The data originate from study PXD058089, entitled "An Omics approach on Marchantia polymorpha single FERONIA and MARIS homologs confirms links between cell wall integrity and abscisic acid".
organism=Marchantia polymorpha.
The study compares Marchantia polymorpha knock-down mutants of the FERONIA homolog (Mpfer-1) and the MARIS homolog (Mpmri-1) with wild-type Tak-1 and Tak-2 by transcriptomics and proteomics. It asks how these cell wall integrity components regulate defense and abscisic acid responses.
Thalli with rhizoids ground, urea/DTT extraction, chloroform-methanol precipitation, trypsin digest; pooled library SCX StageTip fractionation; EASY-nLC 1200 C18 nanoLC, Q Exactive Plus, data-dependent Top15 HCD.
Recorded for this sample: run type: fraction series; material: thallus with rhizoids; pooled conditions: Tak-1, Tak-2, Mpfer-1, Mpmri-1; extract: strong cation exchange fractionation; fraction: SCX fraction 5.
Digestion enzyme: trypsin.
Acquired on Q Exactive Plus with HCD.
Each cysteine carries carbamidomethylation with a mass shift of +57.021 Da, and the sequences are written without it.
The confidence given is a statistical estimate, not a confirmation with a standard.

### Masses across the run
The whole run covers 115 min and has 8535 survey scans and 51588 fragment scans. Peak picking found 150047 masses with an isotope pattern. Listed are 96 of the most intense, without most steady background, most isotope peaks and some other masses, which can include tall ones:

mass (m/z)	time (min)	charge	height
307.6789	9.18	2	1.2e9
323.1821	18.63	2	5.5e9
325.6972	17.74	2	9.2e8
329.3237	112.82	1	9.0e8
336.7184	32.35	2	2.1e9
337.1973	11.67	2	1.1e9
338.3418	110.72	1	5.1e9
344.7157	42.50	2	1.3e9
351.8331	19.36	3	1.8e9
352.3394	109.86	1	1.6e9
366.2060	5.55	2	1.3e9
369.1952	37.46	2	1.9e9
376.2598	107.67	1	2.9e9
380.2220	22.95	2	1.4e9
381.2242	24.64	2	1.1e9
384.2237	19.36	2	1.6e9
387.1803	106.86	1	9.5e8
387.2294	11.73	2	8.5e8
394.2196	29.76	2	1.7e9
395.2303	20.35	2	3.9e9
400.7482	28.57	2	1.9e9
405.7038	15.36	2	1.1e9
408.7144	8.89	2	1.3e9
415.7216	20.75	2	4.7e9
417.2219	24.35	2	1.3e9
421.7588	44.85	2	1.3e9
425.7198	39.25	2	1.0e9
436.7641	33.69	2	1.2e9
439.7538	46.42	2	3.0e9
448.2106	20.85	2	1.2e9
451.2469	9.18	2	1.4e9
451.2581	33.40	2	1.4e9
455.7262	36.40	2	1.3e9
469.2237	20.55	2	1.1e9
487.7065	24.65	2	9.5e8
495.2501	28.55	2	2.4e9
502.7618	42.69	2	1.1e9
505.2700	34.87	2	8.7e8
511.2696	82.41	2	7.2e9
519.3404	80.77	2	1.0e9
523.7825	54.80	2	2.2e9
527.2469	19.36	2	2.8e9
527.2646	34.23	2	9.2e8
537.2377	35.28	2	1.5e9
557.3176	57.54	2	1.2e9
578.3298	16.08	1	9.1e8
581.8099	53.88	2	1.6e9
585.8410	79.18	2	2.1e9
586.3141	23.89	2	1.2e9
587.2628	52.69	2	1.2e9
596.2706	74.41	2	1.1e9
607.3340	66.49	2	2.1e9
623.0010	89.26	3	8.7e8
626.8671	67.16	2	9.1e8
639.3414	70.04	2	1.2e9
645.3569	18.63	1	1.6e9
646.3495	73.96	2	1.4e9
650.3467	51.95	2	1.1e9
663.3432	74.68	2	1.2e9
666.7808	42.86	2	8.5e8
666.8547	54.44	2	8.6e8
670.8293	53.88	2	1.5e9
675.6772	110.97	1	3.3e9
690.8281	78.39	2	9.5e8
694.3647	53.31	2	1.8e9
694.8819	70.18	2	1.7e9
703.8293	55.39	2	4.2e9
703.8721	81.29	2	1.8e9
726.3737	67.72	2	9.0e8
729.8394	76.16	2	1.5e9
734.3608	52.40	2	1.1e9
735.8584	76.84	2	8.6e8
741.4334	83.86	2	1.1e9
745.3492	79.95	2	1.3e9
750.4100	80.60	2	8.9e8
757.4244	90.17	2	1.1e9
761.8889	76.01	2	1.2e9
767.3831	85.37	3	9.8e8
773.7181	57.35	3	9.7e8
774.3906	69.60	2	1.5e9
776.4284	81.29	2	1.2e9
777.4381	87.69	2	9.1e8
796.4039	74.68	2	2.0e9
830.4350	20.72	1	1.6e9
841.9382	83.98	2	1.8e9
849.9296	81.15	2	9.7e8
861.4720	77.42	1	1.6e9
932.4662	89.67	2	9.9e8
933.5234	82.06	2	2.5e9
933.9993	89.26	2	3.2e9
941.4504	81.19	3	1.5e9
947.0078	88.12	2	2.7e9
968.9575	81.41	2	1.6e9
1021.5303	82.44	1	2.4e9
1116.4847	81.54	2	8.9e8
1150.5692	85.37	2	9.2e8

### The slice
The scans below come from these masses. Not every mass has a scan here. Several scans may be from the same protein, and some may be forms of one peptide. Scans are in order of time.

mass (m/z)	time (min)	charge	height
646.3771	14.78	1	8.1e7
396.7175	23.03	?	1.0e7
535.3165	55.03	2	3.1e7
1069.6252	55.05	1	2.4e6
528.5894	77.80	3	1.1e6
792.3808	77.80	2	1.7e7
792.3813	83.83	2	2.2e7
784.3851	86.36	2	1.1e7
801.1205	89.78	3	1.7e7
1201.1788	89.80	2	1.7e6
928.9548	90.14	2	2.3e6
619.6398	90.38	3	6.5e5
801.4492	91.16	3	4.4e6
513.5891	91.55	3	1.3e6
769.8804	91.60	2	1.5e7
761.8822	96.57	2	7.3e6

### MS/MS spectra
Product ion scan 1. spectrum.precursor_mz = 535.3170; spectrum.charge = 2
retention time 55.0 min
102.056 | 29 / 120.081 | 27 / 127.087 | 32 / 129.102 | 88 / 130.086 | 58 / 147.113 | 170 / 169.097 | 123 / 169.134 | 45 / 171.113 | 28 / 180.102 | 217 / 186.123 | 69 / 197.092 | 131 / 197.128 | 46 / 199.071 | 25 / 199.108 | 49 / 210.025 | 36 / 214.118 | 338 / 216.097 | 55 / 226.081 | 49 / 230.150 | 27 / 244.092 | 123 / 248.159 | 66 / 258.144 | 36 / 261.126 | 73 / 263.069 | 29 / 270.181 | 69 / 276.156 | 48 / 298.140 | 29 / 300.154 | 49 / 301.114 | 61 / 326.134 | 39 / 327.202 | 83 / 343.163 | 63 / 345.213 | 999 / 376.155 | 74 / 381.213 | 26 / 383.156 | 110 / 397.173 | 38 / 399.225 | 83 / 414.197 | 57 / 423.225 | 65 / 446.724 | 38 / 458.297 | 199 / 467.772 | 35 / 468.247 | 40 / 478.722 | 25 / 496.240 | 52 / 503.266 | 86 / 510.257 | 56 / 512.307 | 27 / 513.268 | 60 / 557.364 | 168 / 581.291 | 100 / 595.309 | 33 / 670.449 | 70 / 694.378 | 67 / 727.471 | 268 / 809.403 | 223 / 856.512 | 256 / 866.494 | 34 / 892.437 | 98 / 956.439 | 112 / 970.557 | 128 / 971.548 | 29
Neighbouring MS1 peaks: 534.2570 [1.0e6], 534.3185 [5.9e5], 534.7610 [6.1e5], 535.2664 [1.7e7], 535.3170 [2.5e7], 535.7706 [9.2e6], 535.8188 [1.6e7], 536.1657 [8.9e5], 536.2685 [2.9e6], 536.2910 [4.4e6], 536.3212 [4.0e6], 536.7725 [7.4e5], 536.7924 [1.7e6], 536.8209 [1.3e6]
Potential peptides:
#1 VNEGLVIPTK: 0.99
Protein: Peptidase M16C associated domain-containing protein (Mp_4g12970, A0AAF6B9C8)
Assignments:
102.056 | 29 <immonium E> / 120.081 | 27 <none> / 127.087 | 32 <none> / 129.102 | 88 <y1-H2O+> / 130.086 | 58 <y1-NH3+> / 147.113 | 170 <y1+> / 169.097 | 123 <none> / 169.134 | 45 <none> / 171.113 | 28 <int(GL)> / 180.102 | 217 <none> / 186.123 | 69 <a2+> / 197.092 | 131 <b2-NH3+> / 197.128 | 46 <none> / 199.071 | 25 <none> / 199.108 | 49 <int(PT)> / 210.025 | 36 <none> / 214.118 | 338 <b2+> / 216.097 | 55 <int(NE-CO)> / 226.081 | 49 <int(NE-H2O)> / 230.150 | 27 <y2-H2O+> / 244.092 | 123 <int(NE)> / 248.159 | 66 <y2+> / 258.144 | 36 <none> / 261.126 | 73 <none> / 263.069 | 29 <none> / 270.181 | 69 <y5-H2O++> / 276.156 | 48 <none> / 298.140 | 29 <none> / 300.154 | 49 <int(EGL)> / 301.114 | 61 <int(NEG)> / 326.134 | 39 <b3-NH3+> / 327.202 | 83 <y3-H2O+> / 343.163 | 63 <b3+> / 345.213 | 999 <y3+> / 376.155 | 74 <none> / 381.213 | 26 <none> / 383.156 | 110 <b4-NH3+> / 397.173 | 38 <none> / 399.225 | 83 <int(EGLV)> / 414.197 | 57 <int(NEGL)> / 423.225 | 65 <none> / 446.724 | 38 <none> / 458.297 | 199 <y4+> / 467.772 | 35 <none> / 468.247 | 40 <none> / 478.722 | 25 <none> / 496.240 | 52 <b5-NH3+> / 503.266 | 86 <none> / 510.257 | 56 <none> / 512.307 | 27 <none> / 513.268 | 60 <b5+> / 557.364 | 168 <y5+> / 581.291 | 100 <none> / 595.309 | 33 <b6-NH3+> / 670.449 | 70 <y6+> / 694.378 | 67 <none> / 727.471 | 268 <y7+> / 809.403 | 223 <none> / 856.512 | 256 <y8+> / 866.494 | 34 <none> / 892.437 | 98 <none> / 956.439 | 112 <none> / 970.557 | 128 <y9+> / 971.548 | 29 <none>
Likely also present: IM(+15.99)DIASFEK/2 at m/z 535.26, with b2+ 261.13, y2+ 276.16, b3+ 376.16, y3+ 423.23, y4+ 510.26, y5+ 581.29, y6+ 694.38, y7+ 809.40, y8+ 956.44

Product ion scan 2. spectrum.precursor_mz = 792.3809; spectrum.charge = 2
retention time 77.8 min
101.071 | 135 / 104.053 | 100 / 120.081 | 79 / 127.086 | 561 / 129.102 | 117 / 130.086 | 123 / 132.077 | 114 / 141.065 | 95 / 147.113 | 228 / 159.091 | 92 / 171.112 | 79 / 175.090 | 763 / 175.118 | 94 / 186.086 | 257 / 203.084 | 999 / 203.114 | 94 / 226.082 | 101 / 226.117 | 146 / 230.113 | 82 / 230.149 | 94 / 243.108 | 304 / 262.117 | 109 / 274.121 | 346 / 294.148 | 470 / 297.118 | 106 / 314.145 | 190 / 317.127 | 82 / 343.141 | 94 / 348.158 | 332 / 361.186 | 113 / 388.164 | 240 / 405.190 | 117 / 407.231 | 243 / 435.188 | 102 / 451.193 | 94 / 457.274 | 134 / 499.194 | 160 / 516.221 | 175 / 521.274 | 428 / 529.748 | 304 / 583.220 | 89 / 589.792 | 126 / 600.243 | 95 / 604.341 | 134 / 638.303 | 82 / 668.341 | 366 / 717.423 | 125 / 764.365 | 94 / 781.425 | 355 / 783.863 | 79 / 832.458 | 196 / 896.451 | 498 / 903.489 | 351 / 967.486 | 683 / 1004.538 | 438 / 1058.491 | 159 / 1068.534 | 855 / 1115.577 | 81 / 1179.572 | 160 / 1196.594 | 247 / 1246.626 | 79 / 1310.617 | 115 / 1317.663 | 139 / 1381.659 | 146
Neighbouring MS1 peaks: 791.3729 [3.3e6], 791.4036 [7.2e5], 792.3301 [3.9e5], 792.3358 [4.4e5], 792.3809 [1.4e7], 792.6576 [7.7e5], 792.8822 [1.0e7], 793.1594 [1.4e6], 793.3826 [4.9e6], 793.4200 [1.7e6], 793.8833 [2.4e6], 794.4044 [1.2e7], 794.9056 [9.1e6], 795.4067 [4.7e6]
Potential peptides:
#1 AMANQTADLFNLM(+15.99)K: 0.99
Protein: Peptidase M16C associated domain-containing protein (Mp_4g12970, A0AAF6B9C8)
Assignments:
101.071 | 135 <immonium Q> / 104.053 | 100 <immonium M> / 120.081 | 79 <immonium F> / 127.086 | 561 <none> / 129.102 | 117 <y1-H2O+> / 130.086 | 123 <y1-NH3+> / 132.077 | 114 <none> / 141.065 | 95 <none> / 147.113 | 228 <y1+> / 159.091 | 92 <none> / 171.112 | 79 <none> / 175.090 | 763 <a2+> / 175.118 | 94 <none> / 186.086 | 257 <int(AN)> / 203.084 | 999 <b2+> / 203.114 | 94 <none> / 226.082 | 101 <none> / 226.117 | 146 <none> / 230.113 | 82 <int(QT)> / 230.149 | 94 <y2-CH4SO+> / 243.108 | 304 <int(NQ)> / 262.117 | 109 <int(FN)> / 274.121 | 346 <b3+> / 294.148 | 470 <y2+> / 297.118 | 106 <none> / 314.145 | 190 <int(ANQ)> / 317.127 | 82 <int(MAN)> / 343.141 | 94 <none> / 348.158 | 332 <none> / 361.186 | 113 <none> / 388.164 | 240 <b4+> / 405.190 | 117 <none> / 407.231 | 243 <y3+> / 435.188 | 102 <none> / 451.193 | 94 <none> / 457.274 | 134 <y4-CH4SO+> / 499.194 | 160 <b5-NH3+> / 516.221 | 175 <b5+> / 521.274 | 428 <y4+> / 529.748 | 304 <none> / 583.220 | 89 <none> / 589.792 | 126 <y10-H2O++> / 600.243 | 95 <b6-NH3+> / 604.341 | 134 <y5-CH4SO+> / 638.303 | 82 <none> / 668.341 | 366 <y5+> / 717.423 | 125 <y6-CH4SO+> / 764.365 | 94 <none> / 781.425 | 355 <y6+> / 783.863 | 79 <parent-NH3++> / 832.458 | 196 <y7-CH4SO+> / 896.451 | 498 <y7+> / 903.489 | 351 <y8-CH4SO+> / 967.486 | 683 <y8+> / 1004.538 | 438 <y9-CH4SO+> / 1058.491 | 159 <none> / 1068.534 | 855 <y9+> / 1115.577 | 81 <none> / 1179.572 | 160 <y10-NH3+> / 1196.594 | 247 <y10+> / 1246.626 | 79 <none> / 1310.617 | 115 <none> / 1317.663 | 139 <none> / 1381.659 | 146 <none>

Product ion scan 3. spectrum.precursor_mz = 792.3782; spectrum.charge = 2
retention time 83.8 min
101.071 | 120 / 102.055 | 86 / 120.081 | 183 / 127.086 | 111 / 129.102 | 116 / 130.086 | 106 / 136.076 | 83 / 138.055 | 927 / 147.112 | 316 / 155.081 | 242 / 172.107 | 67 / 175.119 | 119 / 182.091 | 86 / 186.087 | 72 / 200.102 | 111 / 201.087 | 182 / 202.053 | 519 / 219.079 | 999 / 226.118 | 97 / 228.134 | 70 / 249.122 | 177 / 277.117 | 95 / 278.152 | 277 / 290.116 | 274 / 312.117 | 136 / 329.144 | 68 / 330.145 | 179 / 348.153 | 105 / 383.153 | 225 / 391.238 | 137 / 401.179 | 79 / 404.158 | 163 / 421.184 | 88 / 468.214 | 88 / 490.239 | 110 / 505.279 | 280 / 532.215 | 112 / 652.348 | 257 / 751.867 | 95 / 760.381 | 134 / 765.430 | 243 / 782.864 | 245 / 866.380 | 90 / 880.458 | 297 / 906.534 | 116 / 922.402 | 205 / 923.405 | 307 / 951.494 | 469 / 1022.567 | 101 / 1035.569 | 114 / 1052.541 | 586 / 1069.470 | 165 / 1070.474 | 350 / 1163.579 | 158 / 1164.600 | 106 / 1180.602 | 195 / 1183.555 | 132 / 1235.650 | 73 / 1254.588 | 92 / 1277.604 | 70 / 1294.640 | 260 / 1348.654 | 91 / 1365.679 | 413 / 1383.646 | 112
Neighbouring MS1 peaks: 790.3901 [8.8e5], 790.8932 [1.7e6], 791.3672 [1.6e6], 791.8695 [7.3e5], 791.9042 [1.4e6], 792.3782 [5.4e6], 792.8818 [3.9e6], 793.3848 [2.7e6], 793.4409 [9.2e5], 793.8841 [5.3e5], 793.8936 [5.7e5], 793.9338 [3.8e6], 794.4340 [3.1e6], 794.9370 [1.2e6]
Potential peptides:
#1 AM(+15.99)ANQTADLFNLMK: 0.99
Protein: Peptidase M16C associated domain-containing protein (Mp_4g12970, A0AAF6B9C8)
Assignments:
101.071 | 120 <immonium Q> / 102.055 | 86 <none> / 120.081 | 183 <immonium F> / 127.086 | 111 <none> / 129.102 | 116 <y1-H2O+> / 130.086 | 106 <y1-NH3+> / 136.076 | 83 <none> / 138.055 | 927 <none> / 147.112 | 316 <y1+> / 155.081 | 242 <b2-CH4SO+> / 172.107 | 67 <none> / 175.119 | 119 <none> / 182.091 | 86 <none> / 186.087 | 72 <int(AN)> / 200.102 | 111 <none> / 201.087 | 182 <none> / 202.053 | 519 <none> / 219.079 | 999 <b2+> / 226.118 | 97 <b3-CH4SO+> / 228.134 | 70 <int(NL)> / 249.122 | 177 <none> / 277.117 | 95 <none> / 278.152 | 277 <y2+> / 290.116 | 274 <b3+> / 312.117 | 136 <none> / 329.144 | 68 <none> / 330.145 | 179 <none> / 348.153 | 105 <none> / 383.153 | 225 <none> / 391.238 | 137 <y3+> / 401.179 | 79 <none> / 404.158 | 163 <b4+> / 421.184 | 88 <none> / 468.214 | 88 <none> / 490.239 | 110 <none> / 505.279 | 280 <y4+> / 532.215 | 112 <b5+> / 652.348 | 257 <y5+> / 751.867 | 95 <none> / 760.381 | 134 <parent-CH4SO++> / 765.430 | 243 <y6+> / 782.864 | 245 <none> / 866.380 | 90 <none> / 880.458 | 297 <y7+> / 906.534 | 116 <none> / 922.402 | 205 <none> / 923.405 | 307 <none> / 951.494 | 469 <y8+> / 1022.567 | 101 <none> / 1035.569 | 114 <none> / 1052.541 | 586 <y9+> / 1069.470 | 165 <none> / 1070.474 | 350 <none> / 1163.579 | 158 <y10-NH3+> / 1164.600 | 106 <none> / 1180.602 | 195 <y10+> / 1183.555 | 132 <none> / 1235.650 | 73 <none> / 1254.588 | 92 <none> / 1277.604 | 70 <y11-NH3+> / 1294.640 | 260 <y11+> / 1348.654 | 91 <y12-NH3+> / 1365.679 | 413 <y12+> / 1383.646 | 112 <none>
Likely also present: EFAAEEISSM(+15.99)VLIK/2 at m/z 791.90, with b2+ 277.12, b3+ 348.15, y8+ 906.53, y9+ 1035.57, y11+ 1235.65

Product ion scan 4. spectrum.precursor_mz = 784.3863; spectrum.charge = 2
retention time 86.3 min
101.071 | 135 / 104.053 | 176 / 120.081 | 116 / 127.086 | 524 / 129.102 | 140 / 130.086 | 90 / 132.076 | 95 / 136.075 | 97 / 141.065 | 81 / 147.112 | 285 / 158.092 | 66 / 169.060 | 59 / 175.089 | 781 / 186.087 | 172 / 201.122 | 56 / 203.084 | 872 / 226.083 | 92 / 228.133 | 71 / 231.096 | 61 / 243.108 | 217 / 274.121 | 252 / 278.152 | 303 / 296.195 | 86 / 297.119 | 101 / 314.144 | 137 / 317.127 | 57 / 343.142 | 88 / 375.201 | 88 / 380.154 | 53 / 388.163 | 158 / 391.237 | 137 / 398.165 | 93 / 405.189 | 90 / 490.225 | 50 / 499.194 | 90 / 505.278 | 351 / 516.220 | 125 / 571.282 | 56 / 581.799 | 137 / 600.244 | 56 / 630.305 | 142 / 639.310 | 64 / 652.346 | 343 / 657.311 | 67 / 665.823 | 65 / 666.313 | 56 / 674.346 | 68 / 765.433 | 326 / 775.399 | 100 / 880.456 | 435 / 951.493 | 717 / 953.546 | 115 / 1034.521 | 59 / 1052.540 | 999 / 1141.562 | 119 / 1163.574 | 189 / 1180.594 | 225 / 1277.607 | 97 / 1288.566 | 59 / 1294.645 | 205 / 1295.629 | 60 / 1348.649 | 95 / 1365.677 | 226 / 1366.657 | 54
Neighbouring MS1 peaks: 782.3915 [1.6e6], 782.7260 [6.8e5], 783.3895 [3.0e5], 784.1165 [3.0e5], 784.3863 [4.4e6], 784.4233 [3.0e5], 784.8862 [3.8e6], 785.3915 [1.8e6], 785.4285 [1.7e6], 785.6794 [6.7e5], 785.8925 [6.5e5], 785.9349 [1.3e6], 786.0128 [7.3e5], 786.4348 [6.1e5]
Against scan 3, the neutral mass is about 15.98 Da lighter. The peaks in common include that scan's y5+, y6+, y7+, y8+, y9+, y10+, y11+ and y12+. Moved by the same mass: scan 3's b5+ to 516.22.
Potential peptides:
#1 AMANQTADLFNLMK: 0.99
Protein: Peptidase M16C associated domain-containing protein (Mp_4g12970, A0AAF6B9C8)
Assignments:
101.071 | 135 <immonium Q> / 104.053 | 176 <immonium M> / 120.081 | 116 <immonium F> / 127.086 | 524 <none> / 129.102 | 140 <y1-H2O+> / 130.086 | 90 <y1-NH3+> / 132.076 | 95 <none> / 136.075 | 97 <none> / 141.065 | 81 <none> / 147.112 | 285 <y1+> / 158.092 | 66 <int(AN-CO)> / 169.060 | 59 <none> / 175.089 | 781 <a2+> / 186.087 | 172 <int(AN)> / 201.122 | 56 <none> / 203.084 | 872 <b2+> / 226.083 | 92 <none> / 228.133 | 71 <int(NL)> / 231.096 | 61 <none> / 243.108 | 217 <int(NQ)> / 274.121 | 252 <b3+> / 278.152 | 303 <y2+> / 296.195 | 86 <none> / 297.119 | 101 <none> / 314.144 | 137 <int(ANQ)> / 317.127 | 57 <int(MAN)> / 343.142 | 88 <none> / 375.201 | 88 <int(LFN)> / 380.154 | 53 <none> / 388.163 | 158 <b4+> / 391.237 | 137 <y3+> / 398.165 | 93 <none> / 405.189 | 90 <none> / 490.225 | 50 <int(DLFN)> / 499.194 | 90 <b5-NH3+> / 505.278 | 351 <y4+> / 516.220 | 125 <b5+> / 571.282 | 56 <none> / 581.799 | 137 <y10-H2O++> / 600.244 | 56 <b6-NH3+> / 630.305 | 142 <none> / 639.310 | 64 <y11-NH3++> / 652.346 | 343 <y5+> / 657.311 | 67 <none> / 665.823 | 65 <none> / 666.313 | 56 <none> / 674.346 | 68 <none> / 765.433 | 326 <y6+> / 775.399 | 100 <none> / 880.456 | 435 <y7+> / 951.493 | 717 <y8+> / 953.546 | 115 <none> / 1034.521 | 59 <y9-H2O+> / 1052.540 | 999 <y9+> / 1141.562 | 119 <none> / 1163.574 | 189 <y10-NH3+> / 1180.594 | 225 <y10+> / 1277.607 | 97 <y11-NH3+> / 1288.566 | 59 <none> / 1294.645 | 205 <y11+> / 1295.629 | 60 <none> / 1348.649 | 95 <y12-NH3+> / 1365.677 | 226 <y12+> / 1366.657 | 54 <none>

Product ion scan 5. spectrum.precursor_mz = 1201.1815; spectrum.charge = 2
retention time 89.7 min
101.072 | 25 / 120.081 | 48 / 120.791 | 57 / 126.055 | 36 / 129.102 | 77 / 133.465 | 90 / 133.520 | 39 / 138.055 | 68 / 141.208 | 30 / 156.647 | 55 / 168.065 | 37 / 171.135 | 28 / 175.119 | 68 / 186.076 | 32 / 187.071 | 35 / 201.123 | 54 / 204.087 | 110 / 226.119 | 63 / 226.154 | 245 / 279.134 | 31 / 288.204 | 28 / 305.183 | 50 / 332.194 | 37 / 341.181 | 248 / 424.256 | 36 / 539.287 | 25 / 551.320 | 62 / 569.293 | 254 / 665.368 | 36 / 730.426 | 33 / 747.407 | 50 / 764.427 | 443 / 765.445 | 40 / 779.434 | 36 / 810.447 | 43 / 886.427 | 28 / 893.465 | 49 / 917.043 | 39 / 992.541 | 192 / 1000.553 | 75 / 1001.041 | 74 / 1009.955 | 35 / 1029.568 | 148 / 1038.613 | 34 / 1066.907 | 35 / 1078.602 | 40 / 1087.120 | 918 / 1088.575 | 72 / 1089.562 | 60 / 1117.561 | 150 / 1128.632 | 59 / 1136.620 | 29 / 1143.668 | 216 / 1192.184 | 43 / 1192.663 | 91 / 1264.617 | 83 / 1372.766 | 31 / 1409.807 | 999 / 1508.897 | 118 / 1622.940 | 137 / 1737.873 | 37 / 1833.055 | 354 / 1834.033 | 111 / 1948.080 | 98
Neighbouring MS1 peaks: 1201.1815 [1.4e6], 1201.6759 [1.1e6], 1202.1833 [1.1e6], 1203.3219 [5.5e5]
Potential peptides:
#1 DIPKDPINVPIAVGEINGATVLR: 0.99
Protein: Peptidase M16C associated domain-containing protein (Mp_4g12970, A0AAF6B9C8)
Assignments:
101.072 | 25 <none> / 120.081 | 48 <none> / 120.791 | 57 <none> / 126.055 | 36 <none> / 129.102 | 77 <none> / 133.465 | 90 <none> / 133.520 | 39 <none> / 138.055 | 68 <none> / 141.208 | 30 <none> / 156.647 | 55 <none> / 168.065 | 37 <none> / 171.135 | 28 <none> / 175.119 | 68 <y1+> / 186.076 | 32 <none> / 187.071 | 35 <int(GE)> / 201.123 | 54 <a2+> / 204.087 | 110 <none> / 226.119 | 63 <none> / 226.154 | 245 <int(PK)> / 279.134 | 31 <none> / 288.204 | 28 <y2+> / 305.183 | 50 <none> / 332.194 | 37 <none> / 341.181 | 248 <int(PKD)> / 424.256 | 36 <int(PINV)> / 539.287 | 25 <none> / 551.320 | 62 <int(PKDPI)> / 569.293 | 254 <b5+> / 665.368 | 36 <none> / 730.426 | 33 <y7+> / 747.407 | 50 <none> / 764.427 | 443 <none> / 765.445 | 40 <none> / 779.434 | 36 <b7+> / 810.447 | 43 <none> / 886.427 | 28 <none> / 893.465 | 49 <b8+> / 917.043 | 39 <y18++> / 992.541 | 192 <b9+> / 1000.553 | 75 <none> / 1001.041 | 74 <none> / 1009.955 | 35 <none> / 1029.568 | 148 <y10+> / 1038.613 | 34 <y20++> / 1066.907 | 35 <none> / 1078.602 | 40 <y21-NH3++> / 1087.120 | 918 <y21++> / 1088.575 | 72 <none> / 1089.562 | 60 <none> / 1117.561 | 150 <none> / 1128.632 | 59 <y11+> / 1136.620 | 29 <none> / 1143.668 | 216 <y22++> / 1192.184 | 43 <parent-H2O++> / 1192.663 | 91 <parent-NH3++> / 1264.617 | 83 <none> / 1372.766 | 31 <b13+> / 1409.807 | 999 <y14+> / 1508.897 | 118 <y15+> / 1622.940 | 137 <y16+> / 1737.873 | 37 <none> / 1833.055 | 354 <y18+> / 1834.033 | 111 <none> / 1948.080 | 98 <y19+>

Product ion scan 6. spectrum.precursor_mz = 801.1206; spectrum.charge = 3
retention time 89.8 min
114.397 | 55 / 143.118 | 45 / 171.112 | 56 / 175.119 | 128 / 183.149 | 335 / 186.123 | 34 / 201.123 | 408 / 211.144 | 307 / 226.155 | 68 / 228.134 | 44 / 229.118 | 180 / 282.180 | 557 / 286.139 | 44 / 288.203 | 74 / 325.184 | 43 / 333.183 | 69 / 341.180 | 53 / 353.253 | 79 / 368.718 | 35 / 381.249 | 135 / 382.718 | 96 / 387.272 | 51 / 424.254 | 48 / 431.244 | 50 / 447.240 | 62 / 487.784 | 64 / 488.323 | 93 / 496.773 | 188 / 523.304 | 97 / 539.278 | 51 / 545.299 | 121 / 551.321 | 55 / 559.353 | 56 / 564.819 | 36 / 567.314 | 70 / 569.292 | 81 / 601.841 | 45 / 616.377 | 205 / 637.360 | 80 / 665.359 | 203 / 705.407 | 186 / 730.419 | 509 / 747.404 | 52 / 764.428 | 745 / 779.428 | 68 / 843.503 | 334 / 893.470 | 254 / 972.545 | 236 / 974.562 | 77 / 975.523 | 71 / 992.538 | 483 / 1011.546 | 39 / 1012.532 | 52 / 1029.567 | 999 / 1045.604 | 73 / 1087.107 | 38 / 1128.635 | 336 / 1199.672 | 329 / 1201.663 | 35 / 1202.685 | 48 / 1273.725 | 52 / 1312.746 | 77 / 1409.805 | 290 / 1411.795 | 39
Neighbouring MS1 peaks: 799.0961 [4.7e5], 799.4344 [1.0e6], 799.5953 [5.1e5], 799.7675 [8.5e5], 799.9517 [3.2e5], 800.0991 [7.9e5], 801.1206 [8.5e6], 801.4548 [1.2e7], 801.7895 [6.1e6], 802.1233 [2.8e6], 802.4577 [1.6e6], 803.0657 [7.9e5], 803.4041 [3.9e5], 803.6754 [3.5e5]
Same neutral mass as scan 5, at another charge and at about the same time. The peaks in common include scan 5's b8+, b9+, y1+, y2+, y7+, y10+, y11+ and y14+.
Potential peptides:
#1 DIPKDPINVPIAVGEINGATVLR: 0.99
Protein: Peptidase M16C associated domain-containing protein (Mp_4g12970, A0AAF6B9C8)
Assignments:
114.397 | 55 <none> / 143.118 | 45 <int(AV-CO)> / 171.112 | 56 <int(AV)> / 175.119 | 128 <y1+> / 183.149 | 335 <int(IP-CO)> / 186.123 | 34 <none> / 201.123 | 408 <a2+> / 211.144 | 307 <int(IP)> / 226.155 | 68 <int(PK)> / 228.134 | 44 <int(IN)> / 229.118 | 180 <b2+> / 282.180 | 557 <int(PIA)> / 286.139 | 44 <int(VGE)> / 288.203 | 74 <y2+> / 325.184 | 43 <int(PIN)> / 333.183 | 69 <none> / 341.180 | 53 <int(PKD)> / 353.253 | 79 <none> / 368.718 | 35 <none> / 381.249 | 135 <int(VPIA)> / 382.718 | 96 <none> / 387.272 | 51 <y3+> / 424.254 | 48 <int(PINV)> / 431.244 | 50 <none> / 447.240 | 62 <b8++> / 487.784 | 64 <none> / 488.323 | 93 <y4+> / 496.773 | 188 <b9++> / 523.304 | 97 <none> / 539.278 | 51 <none> / 545.299 | 121 <b10++> / 551.321 | 55 <int(PKDPI)> / 559.353 | 56 <y5+> / 564.819 | 36 <y11++> / 567.314 | 70 <int(PIAVGE)> / 569.292 | 81 <b5+> / 601.841 | 45 <b11++> / 616.377 | 205 <y6+> / 637.360 | 80 <b12++> / 665.359 | 203 <int(PKDPIN)> / 705.407 | 186 <y14++> / 730.419 | 509 <y7+> / 747.404 | 52 <none> / 764.428 | 745 <none> / 779.428 | 68 <b7+> / 843.503 | 334 <y8+> / 893.470 | 254 <b8+> / 972.545 | 236 <y9+> / 974.562 | 77 <none> / 975.523 | 71 <none> / 992.538 | 483 <b9+> / 1011.546 | 39 <none> / 1012.532 | 52 <y10-NH3+> / 1029.567 | 999 <y10+> / 1045.604 | 73 <none> / 1087.107 | 38 <none> / 1128.635 | 336 <y11+> / 1199.672 | 329 <y12+> / 1201.663 | 35 <none> / 1202.685 | 48 <b11+> / 1273.725 | 52 <none> / 1312.746 | 77 <y13+> / 1409.805 | 290 <y14+> / 1411.795 | 39 <b14-H2O+>

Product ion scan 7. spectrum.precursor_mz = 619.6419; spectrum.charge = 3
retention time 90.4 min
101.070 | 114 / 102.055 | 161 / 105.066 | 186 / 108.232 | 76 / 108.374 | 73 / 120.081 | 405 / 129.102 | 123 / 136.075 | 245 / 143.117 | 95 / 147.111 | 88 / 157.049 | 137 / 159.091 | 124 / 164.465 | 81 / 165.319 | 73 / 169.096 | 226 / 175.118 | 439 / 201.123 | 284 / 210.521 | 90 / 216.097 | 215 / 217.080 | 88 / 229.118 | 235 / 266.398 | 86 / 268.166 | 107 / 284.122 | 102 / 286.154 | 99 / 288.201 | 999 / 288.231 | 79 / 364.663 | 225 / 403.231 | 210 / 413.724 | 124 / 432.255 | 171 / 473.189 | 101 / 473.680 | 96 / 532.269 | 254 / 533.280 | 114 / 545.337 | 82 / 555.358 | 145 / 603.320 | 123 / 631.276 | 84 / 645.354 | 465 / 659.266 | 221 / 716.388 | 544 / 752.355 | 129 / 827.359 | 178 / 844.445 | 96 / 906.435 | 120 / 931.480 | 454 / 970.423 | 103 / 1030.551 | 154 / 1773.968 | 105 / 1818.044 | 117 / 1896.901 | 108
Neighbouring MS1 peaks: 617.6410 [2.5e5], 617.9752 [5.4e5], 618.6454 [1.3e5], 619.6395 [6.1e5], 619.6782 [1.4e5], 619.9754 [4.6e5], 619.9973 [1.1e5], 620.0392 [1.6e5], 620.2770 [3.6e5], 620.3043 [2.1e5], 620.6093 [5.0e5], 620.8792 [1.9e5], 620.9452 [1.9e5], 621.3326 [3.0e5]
Potential peptides:
#1 VEEDWPAVSQALEDIR: 0.99
Protein: Peptidase M16C associated domain-containing protein (Mp_4g12970, A0AAF6B9C8)
Assignments:
101.070 | 114 <immonium Q> / 102.055 | 161 <immonium E> / 105.066 | 186 <none> / 108.232 | 76 <none> / 108.374 | 73 <none> / 120.081 | 405 <none> / 129.102 | 123 <none> / 136.075 | 245 <none> / 143.117 | 95 <none> / 147.111 | 88 <none> / 157.049 | 137 <none> / 159.091 | 124 <immonium W> / 164.465 | 81 <none> / 165.319 | 73 <none> / 169.096 | 226 <int(PA)> / 175.118 | 439 <y1+> / 201.123 | 284 <a2+> / 210.521 | 90 <none> / 216.097 | 215 <int(SQ)> / 217.080 | 88 <none> / 229.118 | 235 <b2+> / 266.398 | 86 <none> / 268.166 | 107 <int(PAV)> / 284.122 | 102 <none> / 286.154 | 99 <none> / 288.201 | 999 <y2+> / 288.231 | 79 <none> / 364.663 | 225 <none> / 403.231 | 210 <y3+> / 413.724 | 124 <y7-H2O++> / 432.255 | 171 <none> / 473.189 | 101 <b4+> / 473.680 | 96 <none> / 532.269 | 254 <y4+> / 533.280 | 114 <none> / 545.337 | 82 <none> / 555.358 | 145 <none> / 603.320 | 123 <none> / 631.276 | 84 <none> / 645.354 | 465 <y5+> / 659.266 | 221 <b5+> / 716.388 | 544 <y6+> / 752.355 | 129 <none> / 827.359 | 178 <b7+> / 844.445 | 96 <y7+> / 906.435 | 120 <none> / 931.480 | 454 <y8+> / 970.423 | 103 <none> / 1030.551 | 154 <y9+> / 1773.968 | 105 <none> / 1818.044 | 117 <none> / 1896.901 | 108 <none>

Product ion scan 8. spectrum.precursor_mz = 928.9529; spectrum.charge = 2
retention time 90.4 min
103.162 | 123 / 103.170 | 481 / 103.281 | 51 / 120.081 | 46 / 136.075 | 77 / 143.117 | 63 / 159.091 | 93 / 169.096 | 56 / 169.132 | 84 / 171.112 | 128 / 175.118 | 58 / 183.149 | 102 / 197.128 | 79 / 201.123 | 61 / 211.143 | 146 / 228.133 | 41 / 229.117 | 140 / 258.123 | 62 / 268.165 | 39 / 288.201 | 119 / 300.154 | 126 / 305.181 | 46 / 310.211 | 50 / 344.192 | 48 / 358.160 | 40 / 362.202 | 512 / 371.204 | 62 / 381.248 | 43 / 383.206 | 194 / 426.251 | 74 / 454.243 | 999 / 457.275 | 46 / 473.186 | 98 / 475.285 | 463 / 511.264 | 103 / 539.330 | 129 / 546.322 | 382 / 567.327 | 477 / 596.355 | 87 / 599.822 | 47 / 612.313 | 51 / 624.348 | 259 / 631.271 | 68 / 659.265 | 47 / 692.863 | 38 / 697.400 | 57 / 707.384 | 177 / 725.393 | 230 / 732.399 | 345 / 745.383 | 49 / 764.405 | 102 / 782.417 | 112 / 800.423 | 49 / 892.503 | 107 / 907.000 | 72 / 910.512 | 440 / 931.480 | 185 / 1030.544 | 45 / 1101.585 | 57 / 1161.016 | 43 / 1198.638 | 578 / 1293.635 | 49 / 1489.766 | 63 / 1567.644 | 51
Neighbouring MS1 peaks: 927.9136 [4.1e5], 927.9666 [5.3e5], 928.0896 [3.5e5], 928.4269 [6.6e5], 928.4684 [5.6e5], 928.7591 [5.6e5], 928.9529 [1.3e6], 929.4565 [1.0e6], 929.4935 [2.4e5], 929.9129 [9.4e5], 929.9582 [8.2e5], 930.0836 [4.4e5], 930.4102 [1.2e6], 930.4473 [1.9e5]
Same neutral mass as scan 7, at another charge and at about the same time. Recurring here: scan 7's b2+, b4+, b5+, y1+, y2+, y8+ and y9+.
Potential peptides:
#1 VEEDWPAVSQALEDIR: 0.99
Protein: Peptidase M16C associated domain-containing protein (Mp_4g12970, A0AAF6B9C8)
Assignments:
103.162 | 123 <none> / 103.170 | 481 <none> / 103.281 | 51 <none> / 120.081 | 46 <none> / 136.075 | 77 <none> / 143.117 | 63 <none> / 159.091 | 93 <immonium W> / 169.096 | 56 <none> / 169.132 | 84 <none> / 171.112 | 128 <none> / 175.118 | 58 <y1+> / 183.149 | 102 <none> / 197.128 | 79 <none> / 201.123 | 61 <a2+> / 211.143 | 146 <none> / 228.133 | 41 <none> / 229.117 | 140 <b2+> / 258.123 | 62 <none> / 268.165 | 39 <none> / 288.201 | 119 <y2+> / 300.154 | 126 <none> / 305.181 | 46 <none> / 310.211 | 50 <none> / 344.192 | 48 <none> / 358.160 | 40 <b3+> / 362.202 | 512 <none> / 371.204 | 62 <none> / 381.248 | 43 <none> / 383.206 | 194 <none> / 426.251 | 74 <none> / 454.243 | 999 <none> / 457.275 | 46 <none> / 473.186 | 98 <b4+> / 475.285 | 463 <none> / 511.264 | 103 <none> / 539.330 | 129 <none> / 546.322 | 382 <none> / 567.327 | 477 <none> / 596.355 | 87 <none> / 599.822 | 47 <y11++> / 612.313 | 51 <none> / 624.348 | 259 <none> / 631.271 | 68 <a5+> / 659.265 | 47 <b5+> / 692.863 | 38 <y12++> / 697.400 | 57 <none> / 707.384 | 177 <none> / 725.393 | 230 <none> / 732.399 | 345 <none> / 745.383 | 49 <none> / 764.405 | 102 <none> / 782.417 | 112 <none> / 800.423 | 49 <none> / 892.503 | 107 <none> / 907.000 | 72 <none> / 910.512 | 440 <none> / 931.480 | 185 <y8+> / 1030.544 | 45 <y9+> / 1101.585 | 57 <y10+> / 1161.016 | 43 <none> / 1198.638 | 578 <y11+> / 1293.635 | 49 <none> / 1489.766 | 63 <none> / 1567.644 | 51 <none>

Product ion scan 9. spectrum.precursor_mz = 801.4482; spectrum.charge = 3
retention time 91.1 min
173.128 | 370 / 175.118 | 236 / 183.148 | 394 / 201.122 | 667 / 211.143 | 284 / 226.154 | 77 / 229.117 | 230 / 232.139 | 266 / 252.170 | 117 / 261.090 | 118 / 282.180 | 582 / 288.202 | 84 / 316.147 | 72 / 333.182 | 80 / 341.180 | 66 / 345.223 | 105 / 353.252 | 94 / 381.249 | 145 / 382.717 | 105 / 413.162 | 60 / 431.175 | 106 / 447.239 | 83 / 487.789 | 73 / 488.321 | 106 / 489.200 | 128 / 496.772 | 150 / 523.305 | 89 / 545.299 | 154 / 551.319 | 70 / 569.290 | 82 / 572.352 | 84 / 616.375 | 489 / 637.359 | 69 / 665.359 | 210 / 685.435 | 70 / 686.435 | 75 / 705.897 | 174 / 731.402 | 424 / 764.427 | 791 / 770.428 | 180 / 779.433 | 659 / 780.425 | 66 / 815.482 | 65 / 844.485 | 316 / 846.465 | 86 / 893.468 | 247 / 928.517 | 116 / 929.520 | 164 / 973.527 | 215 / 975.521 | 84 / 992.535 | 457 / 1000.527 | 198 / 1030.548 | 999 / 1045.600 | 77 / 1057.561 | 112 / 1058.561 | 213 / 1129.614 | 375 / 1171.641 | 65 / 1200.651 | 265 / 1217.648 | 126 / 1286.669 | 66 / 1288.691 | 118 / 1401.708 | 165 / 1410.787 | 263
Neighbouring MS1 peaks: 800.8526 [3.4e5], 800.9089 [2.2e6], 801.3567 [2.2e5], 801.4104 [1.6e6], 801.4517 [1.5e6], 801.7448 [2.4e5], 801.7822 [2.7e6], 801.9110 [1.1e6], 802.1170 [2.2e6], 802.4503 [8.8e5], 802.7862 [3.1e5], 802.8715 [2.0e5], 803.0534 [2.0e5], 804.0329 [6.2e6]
Against scan 5, the neutral mass is about 0.97 Da heavier. Shared peaks include scan 5's b5+, b7+, b8+, b9+, y1+ and y2+. Moved by the same mass: scan 5's y7+ to 731.40, y10+ to 1030.55, y11+ to 1129.61, y14+ to 1410.79.
Potential peptides:
#1 DIPKDPINVPIAVGEIN(+0.98)GATVLR: 0.99
Protein: Peptidase M16C associated domain-containing protein (Mp_4g12970, A0AAF6B9C8)
Assignments:
173.128 | 370 <none> / 175.118 | 236 <y1+> / 183.148 | 394 <int(IP-CO)> / 201.122 | 667 <a2+> / 211.143 | 284 <int(IP)> / 226.154 | 77 <int(PK)> / 229.117 | 230 <b2+> / 232.139 | 266 <none> / 252.170 | 117 <none> / 261.090 | 118 <none> / 282.180 | 582 <int(PIA)> / 288.202 | 84 <y2+> / 316.147 | 72 <none> / 333.182 | 80 <none> / 341.180 | 66 <int(PKD)> / 345.223 | 105 <none> / 353.252 | 94 <none> / 381.249 | 145 <int(VPIA)> / 382.717 | 105 <none> / 413.162 | 60 <none> / 431.175 | 106 <none> / 447.239 | 83 <b8++> / 487.789 | 73 <none> / 488.321 | 106 <y4+> / 489.200 | 128 <none> / 496.772 | 150 <b9++> / 523.305 | 89 <none> / 545.299 | 154 <b10++> / 551.319 | 70 <int(PKDPI)> / 569.290 | 82 <b5+> / 572.352 | 84 <none> / 616.375 | 489 <y6+> / 637.359 | 69 <b12++> / 665.359 | 210 <int(PKDPIN)> / 685.435 | 70 <none> / 686.435 | 75 <none> / 705.897 | 174 <y14++> / 731.402 | 424 <y7+> / 764.427 | 791 <none> / 770.428 | 180 <none> / 779.433 | 659 <b7+> / 780.425 | 66 <none> / 815.482 | 65 <none> / 844.485 | 316 <y8+> / 846.465 | 86 <none> / 893.468 | 247 <b8+> / 928.517 | 116 <none> / 929.520 | 164 <none> / 973.527 | 215 <y9+> / 975.521 | 84 <none> / 992.535 | 457 <b9+> / 1000.527 | 198 <none> / 1030.548 | 999 <y10+> / 1045.600 | 77 <none> / 1057.561 | 112 <none> / 1058.561 | 213 <none> / 1129.614 | 375 <y11+> / 1171.641 | 65 <none> / 1200.651 | 265 <y12+> / 1217.648 | 126 <none> / 1286.669 | 66 <none> / 1288.691 | 118 <none> / 1401.708 | 165 <none> / 1410.787 | 263 <y14+>

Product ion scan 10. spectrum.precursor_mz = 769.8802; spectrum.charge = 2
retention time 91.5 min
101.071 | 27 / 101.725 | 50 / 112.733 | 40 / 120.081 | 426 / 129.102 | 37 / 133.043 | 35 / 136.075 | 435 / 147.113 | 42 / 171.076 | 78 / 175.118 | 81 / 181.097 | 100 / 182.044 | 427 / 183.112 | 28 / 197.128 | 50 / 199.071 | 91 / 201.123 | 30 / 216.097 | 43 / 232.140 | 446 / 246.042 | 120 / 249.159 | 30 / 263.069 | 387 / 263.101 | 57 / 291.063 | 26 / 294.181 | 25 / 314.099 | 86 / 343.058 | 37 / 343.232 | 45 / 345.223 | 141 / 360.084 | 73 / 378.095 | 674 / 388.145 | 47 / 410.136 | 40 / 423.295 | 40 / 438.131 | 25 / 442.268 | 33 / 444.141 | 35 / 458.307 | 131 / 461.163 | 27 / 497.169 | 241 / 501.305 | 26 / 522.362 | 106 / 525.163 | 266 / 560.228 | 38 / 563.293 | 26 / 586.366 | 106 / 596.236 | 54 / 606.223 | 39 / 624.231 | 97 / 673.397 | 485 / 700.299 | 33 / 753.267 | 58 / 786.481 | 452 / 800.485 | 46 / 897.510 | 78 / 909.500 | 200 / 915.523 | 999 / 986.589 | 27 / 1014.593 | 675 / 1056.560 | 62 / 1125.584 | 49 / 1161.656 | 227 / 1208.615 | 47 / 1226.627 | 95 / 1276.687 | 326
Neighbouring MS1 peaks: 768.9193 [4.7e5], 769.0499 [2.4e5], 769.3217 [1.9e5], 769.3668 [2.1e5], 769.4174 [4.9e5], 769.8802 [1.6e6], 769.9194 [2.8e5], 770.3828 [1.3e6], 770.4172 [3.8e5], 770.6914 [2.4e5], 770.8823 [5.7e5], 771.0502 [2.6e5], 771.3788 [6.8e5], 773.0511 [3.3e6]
Potential peptides:
#1 DM(+15.99)DFVELSQLIGR: 0.99
Protein: Peptidase M16C associated domain-containing protein (Mp_4g12970, A0AAF6B9C8)
Assignments:
101.071 | 27 <immonium Q> / 101.725 | 50 <none> / 112.733 | 40 <none> / 120.081 | 426 <immonium F> / 129.102 | 37 <none> / 133.043 | 35 <none> / 136.075 | 435 <none> / 147.113 | 42 <none> / 171.076 | 78 <none> / 175.118 | 81 <y1+> / 181.097 | 100 <none> / 182.044 | 427 <none> / 183.112 | 28 <int(LS-H2O)> / 197.128 | 50 <none> / 199.071 | 91 <b2-CH4SO+> / 201.123 | 30 <int(LS)> / 216.097 | 43 <int(SQ)> / 232.140 | 446 <y2+> / 246.042 | 120 <none> / 249.159 | 30 <none> / 263.069 | 387 <b2+> / 263.101 | 57 <int(DF)> / 291.063 | 26 <none> / 294.181 | 25 <none> / 314.099 | 86 <b3-CH4SO+> / 343.058 | 37 <none> / 343.232 | 45 <none> / 345.223 | 141 <y3+> / 360.084 | 73 <b3-H2O+> / 378.095 | 674 <b3+> / 388.145 | 47 <none> / 410.136 | 40 <int(M(+15.99)DF)> / 423.295 | 40 <none> / 438.131 | 25 <none> / 442.268 | 33 <int(LSQL)> / 444.141 | 35 <none> / 458.307 | 131 <y4+> / 461.163 | 27 <b4-CH4SO+> / 497.169 | 241 <a4+> / 501.305 | 26 <none> / 522.362 | 106 <none> / 525.163 | 266 <b4+> / 560.228 | 38 <none> / 563.293 | 26 <none> / 586.366 | 106 <y5+> / 596.236 | 54 <a5+> / 606.223 | 39 <b5-H2O+> / 624.231 | 97 <b5+> / 673.397 | 485 <y6+> / 700.299 | 33 <none> / 753.267 | 58 <b6+> / 786.481 | 452 <y7+> / 800.485 | 46 <none> / 897.510 | 78 <y8-H2O+> / 909.500 | 200 <none> / 915.523 | 999 <y8+> / 986.589 | 27 <none> / 1014.593 | 675 <y9+> / 1056.560 | 62 <none> / 1125.584 | 49 <none> / 1161.656 | 227 <y10+> / 1208.615 | 47 <none> / 1226.627 | 95 <none> / 1276.687 | 326 <y11+>

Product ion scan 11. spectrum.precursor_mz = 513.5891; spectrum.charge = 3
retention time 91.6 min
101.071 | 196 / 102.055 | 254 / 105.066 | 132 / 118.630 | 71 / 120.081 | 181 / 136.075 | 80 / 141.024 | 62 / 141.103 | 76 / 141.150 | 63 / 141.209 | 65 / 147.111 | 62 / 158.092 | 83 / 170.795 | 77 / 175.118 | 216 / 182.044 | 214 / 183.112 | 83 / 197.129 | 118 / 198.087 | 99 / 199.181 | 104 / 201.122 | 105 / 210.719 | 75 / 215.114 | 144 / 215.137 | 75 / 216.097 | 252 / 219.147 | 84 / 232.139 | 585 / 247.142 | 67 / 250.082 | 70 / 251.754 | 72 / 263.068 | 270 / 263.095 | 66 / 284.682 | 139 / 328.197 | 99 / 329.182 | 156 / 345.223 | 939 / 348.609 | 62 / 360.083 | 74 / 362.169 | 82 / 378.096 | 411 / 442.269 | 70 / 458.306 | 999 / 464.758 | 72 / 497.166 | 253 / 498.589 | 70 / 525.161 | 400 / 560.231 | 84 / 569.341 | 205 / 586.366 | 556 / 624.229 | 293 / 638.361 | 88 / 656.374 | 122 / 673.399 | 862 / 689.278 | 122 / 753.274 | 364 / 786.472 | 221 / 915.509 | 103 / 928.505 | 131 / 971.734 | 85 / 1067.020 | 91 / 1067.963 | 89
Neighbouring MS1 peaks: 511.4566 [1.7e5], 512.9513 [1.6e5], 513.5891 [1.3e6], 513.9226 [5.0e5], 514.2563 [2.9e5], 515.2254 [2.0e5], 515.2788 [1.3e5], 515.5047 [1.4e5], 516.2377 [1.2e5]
The same neutral mass as scan 10, at another charge and at about the same time. Shared peaks include that scan's y1+, y2+, y3+, y4+, y5+, y6+, y7+ and y8+.
Potential peptides:
#1 DM(+15.99)DFVELSQLIGR: 0.99
Protein: Peptidase M16C associated domain-containing protein (Mp_4g12970, A0AAF6B9C8)
Assignments:
101.071 | 196 <immonium Q> / 102.055 | 254 <immonium E> / 105.066 | 132 <none> / 118.630 | 71 <none> / 120.081 | 181 <immonium F> / 136.075 | 80 <none> / 141.024 | 62 <none> / 141.103 | 76 <none> / 141.150 | 63 <none> / 141.209 | 65 <none> / 147.111 | 62 <none> / 158.092 | 83 <y1-NH3+> / 170.795 | 77 <none> / 175.118 | 216 <y1+> / 182.044 | 214 <none> / 183.112 | 83 <int(LS-H2O)> / 197.129 | 118 <none> / 198.087 | 99 <int(SQ-H2O)> / 199.181 | 104 <none> / 201.122 | 105 <int(LS)> / 210.719 | 75 <none> / 215.114 | 144 <y2-NH3+> / 215.137 | 75 <none> / 216.097 | 252 <int(SQ)> / 219.147 | 84 <int(FV-CO)> / 232.139 | 585 <y2+> / 247.142 | 67 <int(FV)> / 250.082 | 70 <none> / 251.754 | 72 <none> / 263.068 | 270 <b2+> / 263.095 | 66 <none> / 284.682 | 139 <none> / 328.197 | 99 <y3-NH3+> / 329.182 | 156 <int(LSQ)> / 345.223 | 939 <y3+> / 348.609 | 62 <none> / 360.083 | 74 <b3-H2O+> / 362.169 | 82 <int(DFV)> / 378.096 | 411 <b3+> / 442.269 | 70 <none> / 458.306 | 999 <y4+> / 464.758 | 72 <none> / 497.166 | 253 <a4+> / 498.589 | 70 <none> / 525.161 | 400 <b4+> / 560.231 | 84 <b5-CH4SO+> / 569.341 | 205 <y5-NH3+> / 586.366 | 556 <y5+> / 624.229 | 293 <b5+> / 638.361 | 88 <none> / 656.374 | 122 <y6-NH3+> / 673.399 | 862 <y6+> / 689.278 | 122 <b6-CH4SO+> / 753.274 | 364 <b6+> / 786.472 | 221 <y7+> / 915.509 | 103 <y8+> / 928.505 | 131 <none> / 971.734 | 85 <none> / 1067.020 | 91 <none> / 1067.963 | 89 <none>

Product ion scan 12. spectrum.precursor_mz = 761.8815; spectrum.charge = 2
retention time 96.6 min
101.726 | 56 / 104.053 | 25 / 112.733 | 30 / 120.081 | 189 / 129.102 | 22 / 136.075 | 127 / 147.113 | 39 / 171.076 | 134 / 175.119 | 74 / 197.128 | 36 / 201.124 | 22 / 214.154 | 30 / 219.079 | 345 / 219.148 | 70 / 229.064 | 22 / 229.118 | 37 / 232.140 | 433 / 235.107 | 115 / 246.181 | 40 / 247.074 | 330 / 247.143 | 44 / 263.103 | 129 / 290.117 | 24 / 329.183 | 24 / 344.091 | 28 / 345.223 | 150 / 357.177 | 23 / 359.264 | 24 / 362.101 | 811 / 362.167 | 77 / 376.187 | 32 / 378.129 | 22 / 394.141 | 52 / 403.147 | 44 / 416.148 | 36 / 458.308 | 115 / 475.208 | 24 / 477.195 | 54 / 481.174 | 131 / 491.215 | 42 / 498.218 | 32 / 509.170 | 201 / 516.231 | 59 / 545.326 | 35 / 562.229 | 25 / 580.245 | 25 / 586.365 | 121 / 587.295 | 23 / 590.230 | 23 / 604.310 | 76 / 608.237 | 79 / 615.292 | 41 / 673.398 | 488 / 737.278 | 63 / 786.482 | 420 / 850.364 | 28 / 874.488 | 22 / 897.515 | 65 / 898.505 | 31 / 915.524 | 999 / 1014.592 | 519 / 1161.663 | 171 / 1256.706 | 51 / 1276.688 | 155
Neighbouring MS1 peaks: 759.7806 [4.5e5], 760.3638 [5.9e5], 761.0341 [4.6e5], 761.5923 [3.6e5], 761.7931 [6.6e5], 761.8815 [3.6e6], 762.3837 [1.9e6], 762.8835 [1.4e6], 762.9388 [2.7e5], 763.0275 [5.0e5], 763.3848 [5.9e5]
Against scan 11, the neutral mass is about 16.00 Da lighter. The peaks in common include that scan's y1+, y2+, y3+, y4+, y5+, y6+, y7+ and y8+. Shifted by that mass: that scan's b2+ to 247.07, b3+ to 362.10, b4+ to 509.17, b5+ to 608.24, b6+ to 737.28.
Potential peptides:
#1 DMDFVELSQLIGR: 0.99
Protein: Peptidase M16C associated domain-containing protein (Mp_4g12970, A0AAF6B9C8)
Assignments:
101.726 | 56 <none> / 104.053 | 25 <immonium M> / 112.733 | 30 <none> / 120.081 | 189 <immonium F> / 129.102 | 22 <none> / 136.075 | 127 <none> / 147.113 | 39 <none> / 171.076 | 134 <none> / 175.119 | 74 <y1+> / 197.128 | 36 <none> / 201.124 | 22 <int(LS)> / 214.154 | 30 <none> / 219.079 | 345 <a2+> / 219.148 | 70 <int(FV-CO)> / 229.064 | 22 <b2-H2O+> / 229.118 | 37 <int(VE)> / 232.140 | 433 <y2+> / 235.107 | 115 <int(DF-CO)> / 246.181 | 40 <none> / 247.074 | 330 <b2+> / 247.143 | 44 <int(FV)> / 263.103 | 129 <int(DF)> / 290.117 | 24 <none> / 329.183 | 24 <int(LSQ)> / 344.091 | 28 <b3-H2O+> / 345.223 | 150 <y3+> / 357.177 | 23 <none> / 359.264 | 24 <none> / 362.101 | 811 <b3+> / 362.167 | 77 <none> / 376.187 | 32 <int(FVE)> / 378.129 | 22 <none> / 394.141 | 52 <int(MDF)> / 403.147 | 44 <none> / 416.148 | 36 <none> / 458.308 | 115 <y4+> / 475.208 | 24 <none> / 477.195 | 54 <none> / 481.174 | 131 <a4+> / 491.215 | 42 <int(DFVE)> / 498.218 | 32 <none> / 509.170 | 201 <b4+> / 516.231 | 59 <none> / 545.326 | 35 <none> / 562.229 | 25 <none> / 580.245 | 25 <a5+> / 586.365 | 121 <y5+> / 587.295 | 23 <none> / 590.230 | 23 <b5-H2O+> / 604.310 | 76 <none> / 608.237 | 79 <b5+> / 615.292 | 41 <none> / 673.398 | 488 <y6+> / 737.278 | 63 <b6+> / 786.482 | 420 <y7+> / 850.364 | 28 <b7+> / 874.488 | 22 <none> / 897.515 | 65 <y8-H2O+> / 898.505 | 31 <y8-NH3+> / 915.524 | 999 <y8+> / 1014.592 | 519 <y9+> / 1161.663 | 171 <y10+> / 1256.706 | 51 <none> / 1276.688 | 155 <y11+>

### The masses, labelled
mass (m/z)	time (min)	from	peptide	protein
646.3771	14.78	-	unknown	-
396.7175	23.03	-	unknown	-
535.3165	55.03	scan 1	VNEGLVIPTK	Peptidase M16C associated domain-containing protein (A0AAF6B9C8)
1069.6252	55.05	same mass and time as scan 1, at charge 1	VNEGLVIPTK	Peptidase M16C associated domain-containing protein (A0AAF6B9C8)
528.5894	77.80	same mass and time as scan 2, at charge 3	AMANQTADLFNLM(+15.99)K	Peptidase M16C associated domain-containing protein (A0AAF6B9C8)
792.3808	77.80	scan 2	AMANQTADLFNLM(+15.99)K	Peptidase M16C associated domain-containing protein (A0AAF6B9C8)
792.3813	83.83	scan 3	AM(+15.99)ANQTADLFNLMK	Peptidase M16C associated domain-containing protein (A0AAF6B9C8)
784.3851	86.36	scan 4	AMANQTADLFNLMK	Peptidase M16C associated domain-containing protein (A0AAF6B9C8)
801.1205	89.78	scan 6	DIPKDPINVPIAVGEINGATVLR	Peptidase M16C associated domain-containing protein (A0AAF6B9C8)
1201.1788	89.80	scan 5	DIPKDPINVPIAVGEINGATVLR	Peptidase M16C associated domain-containing protein (A0AAF6B9C8)
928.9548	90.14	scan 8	VEEDWPAVSQALEDIR	Peptidase M16C associated domain-containing protein (A0AAF6B9C8)
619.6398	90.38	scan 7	VEEDWPAVSQALEDIR	Peptidase M16C associated domain-containing protein (A0AAF6B9C8)
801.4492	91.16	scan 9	DIPKDPINVPIAVGEIN(+0.98)GATVLR	Peptidase M16C associated domain-containing protein (A0AAF6B9C8)
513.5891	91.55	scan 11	DM(+15.99)DFVELSQLIGR	Peptidase M16C associated domain-containing protein (A0AAF6B9C8)
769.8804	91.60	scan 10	DM(+15.99)DFVELSQLIGR	Peptidase M16C associated domain-containing protein (A0AAF6B9C8)
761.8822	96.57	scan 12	DMDFVELSQLIGR	Peptidase M16C associated domain-containing protein (A0AAF6B9C8)

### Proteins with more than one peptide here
- Scans 1, 2, 3, 4, 5, 6, 7, 8, 9, 10, 11 and 12: 5 peptides of Peptidase M16C associated domain-containing protein (Mp_4g12970, A0AAF6B9C8). These scans cover residues 636-658, 700-712, 742-755, 826-841 and 893-902 of its 1087 residues.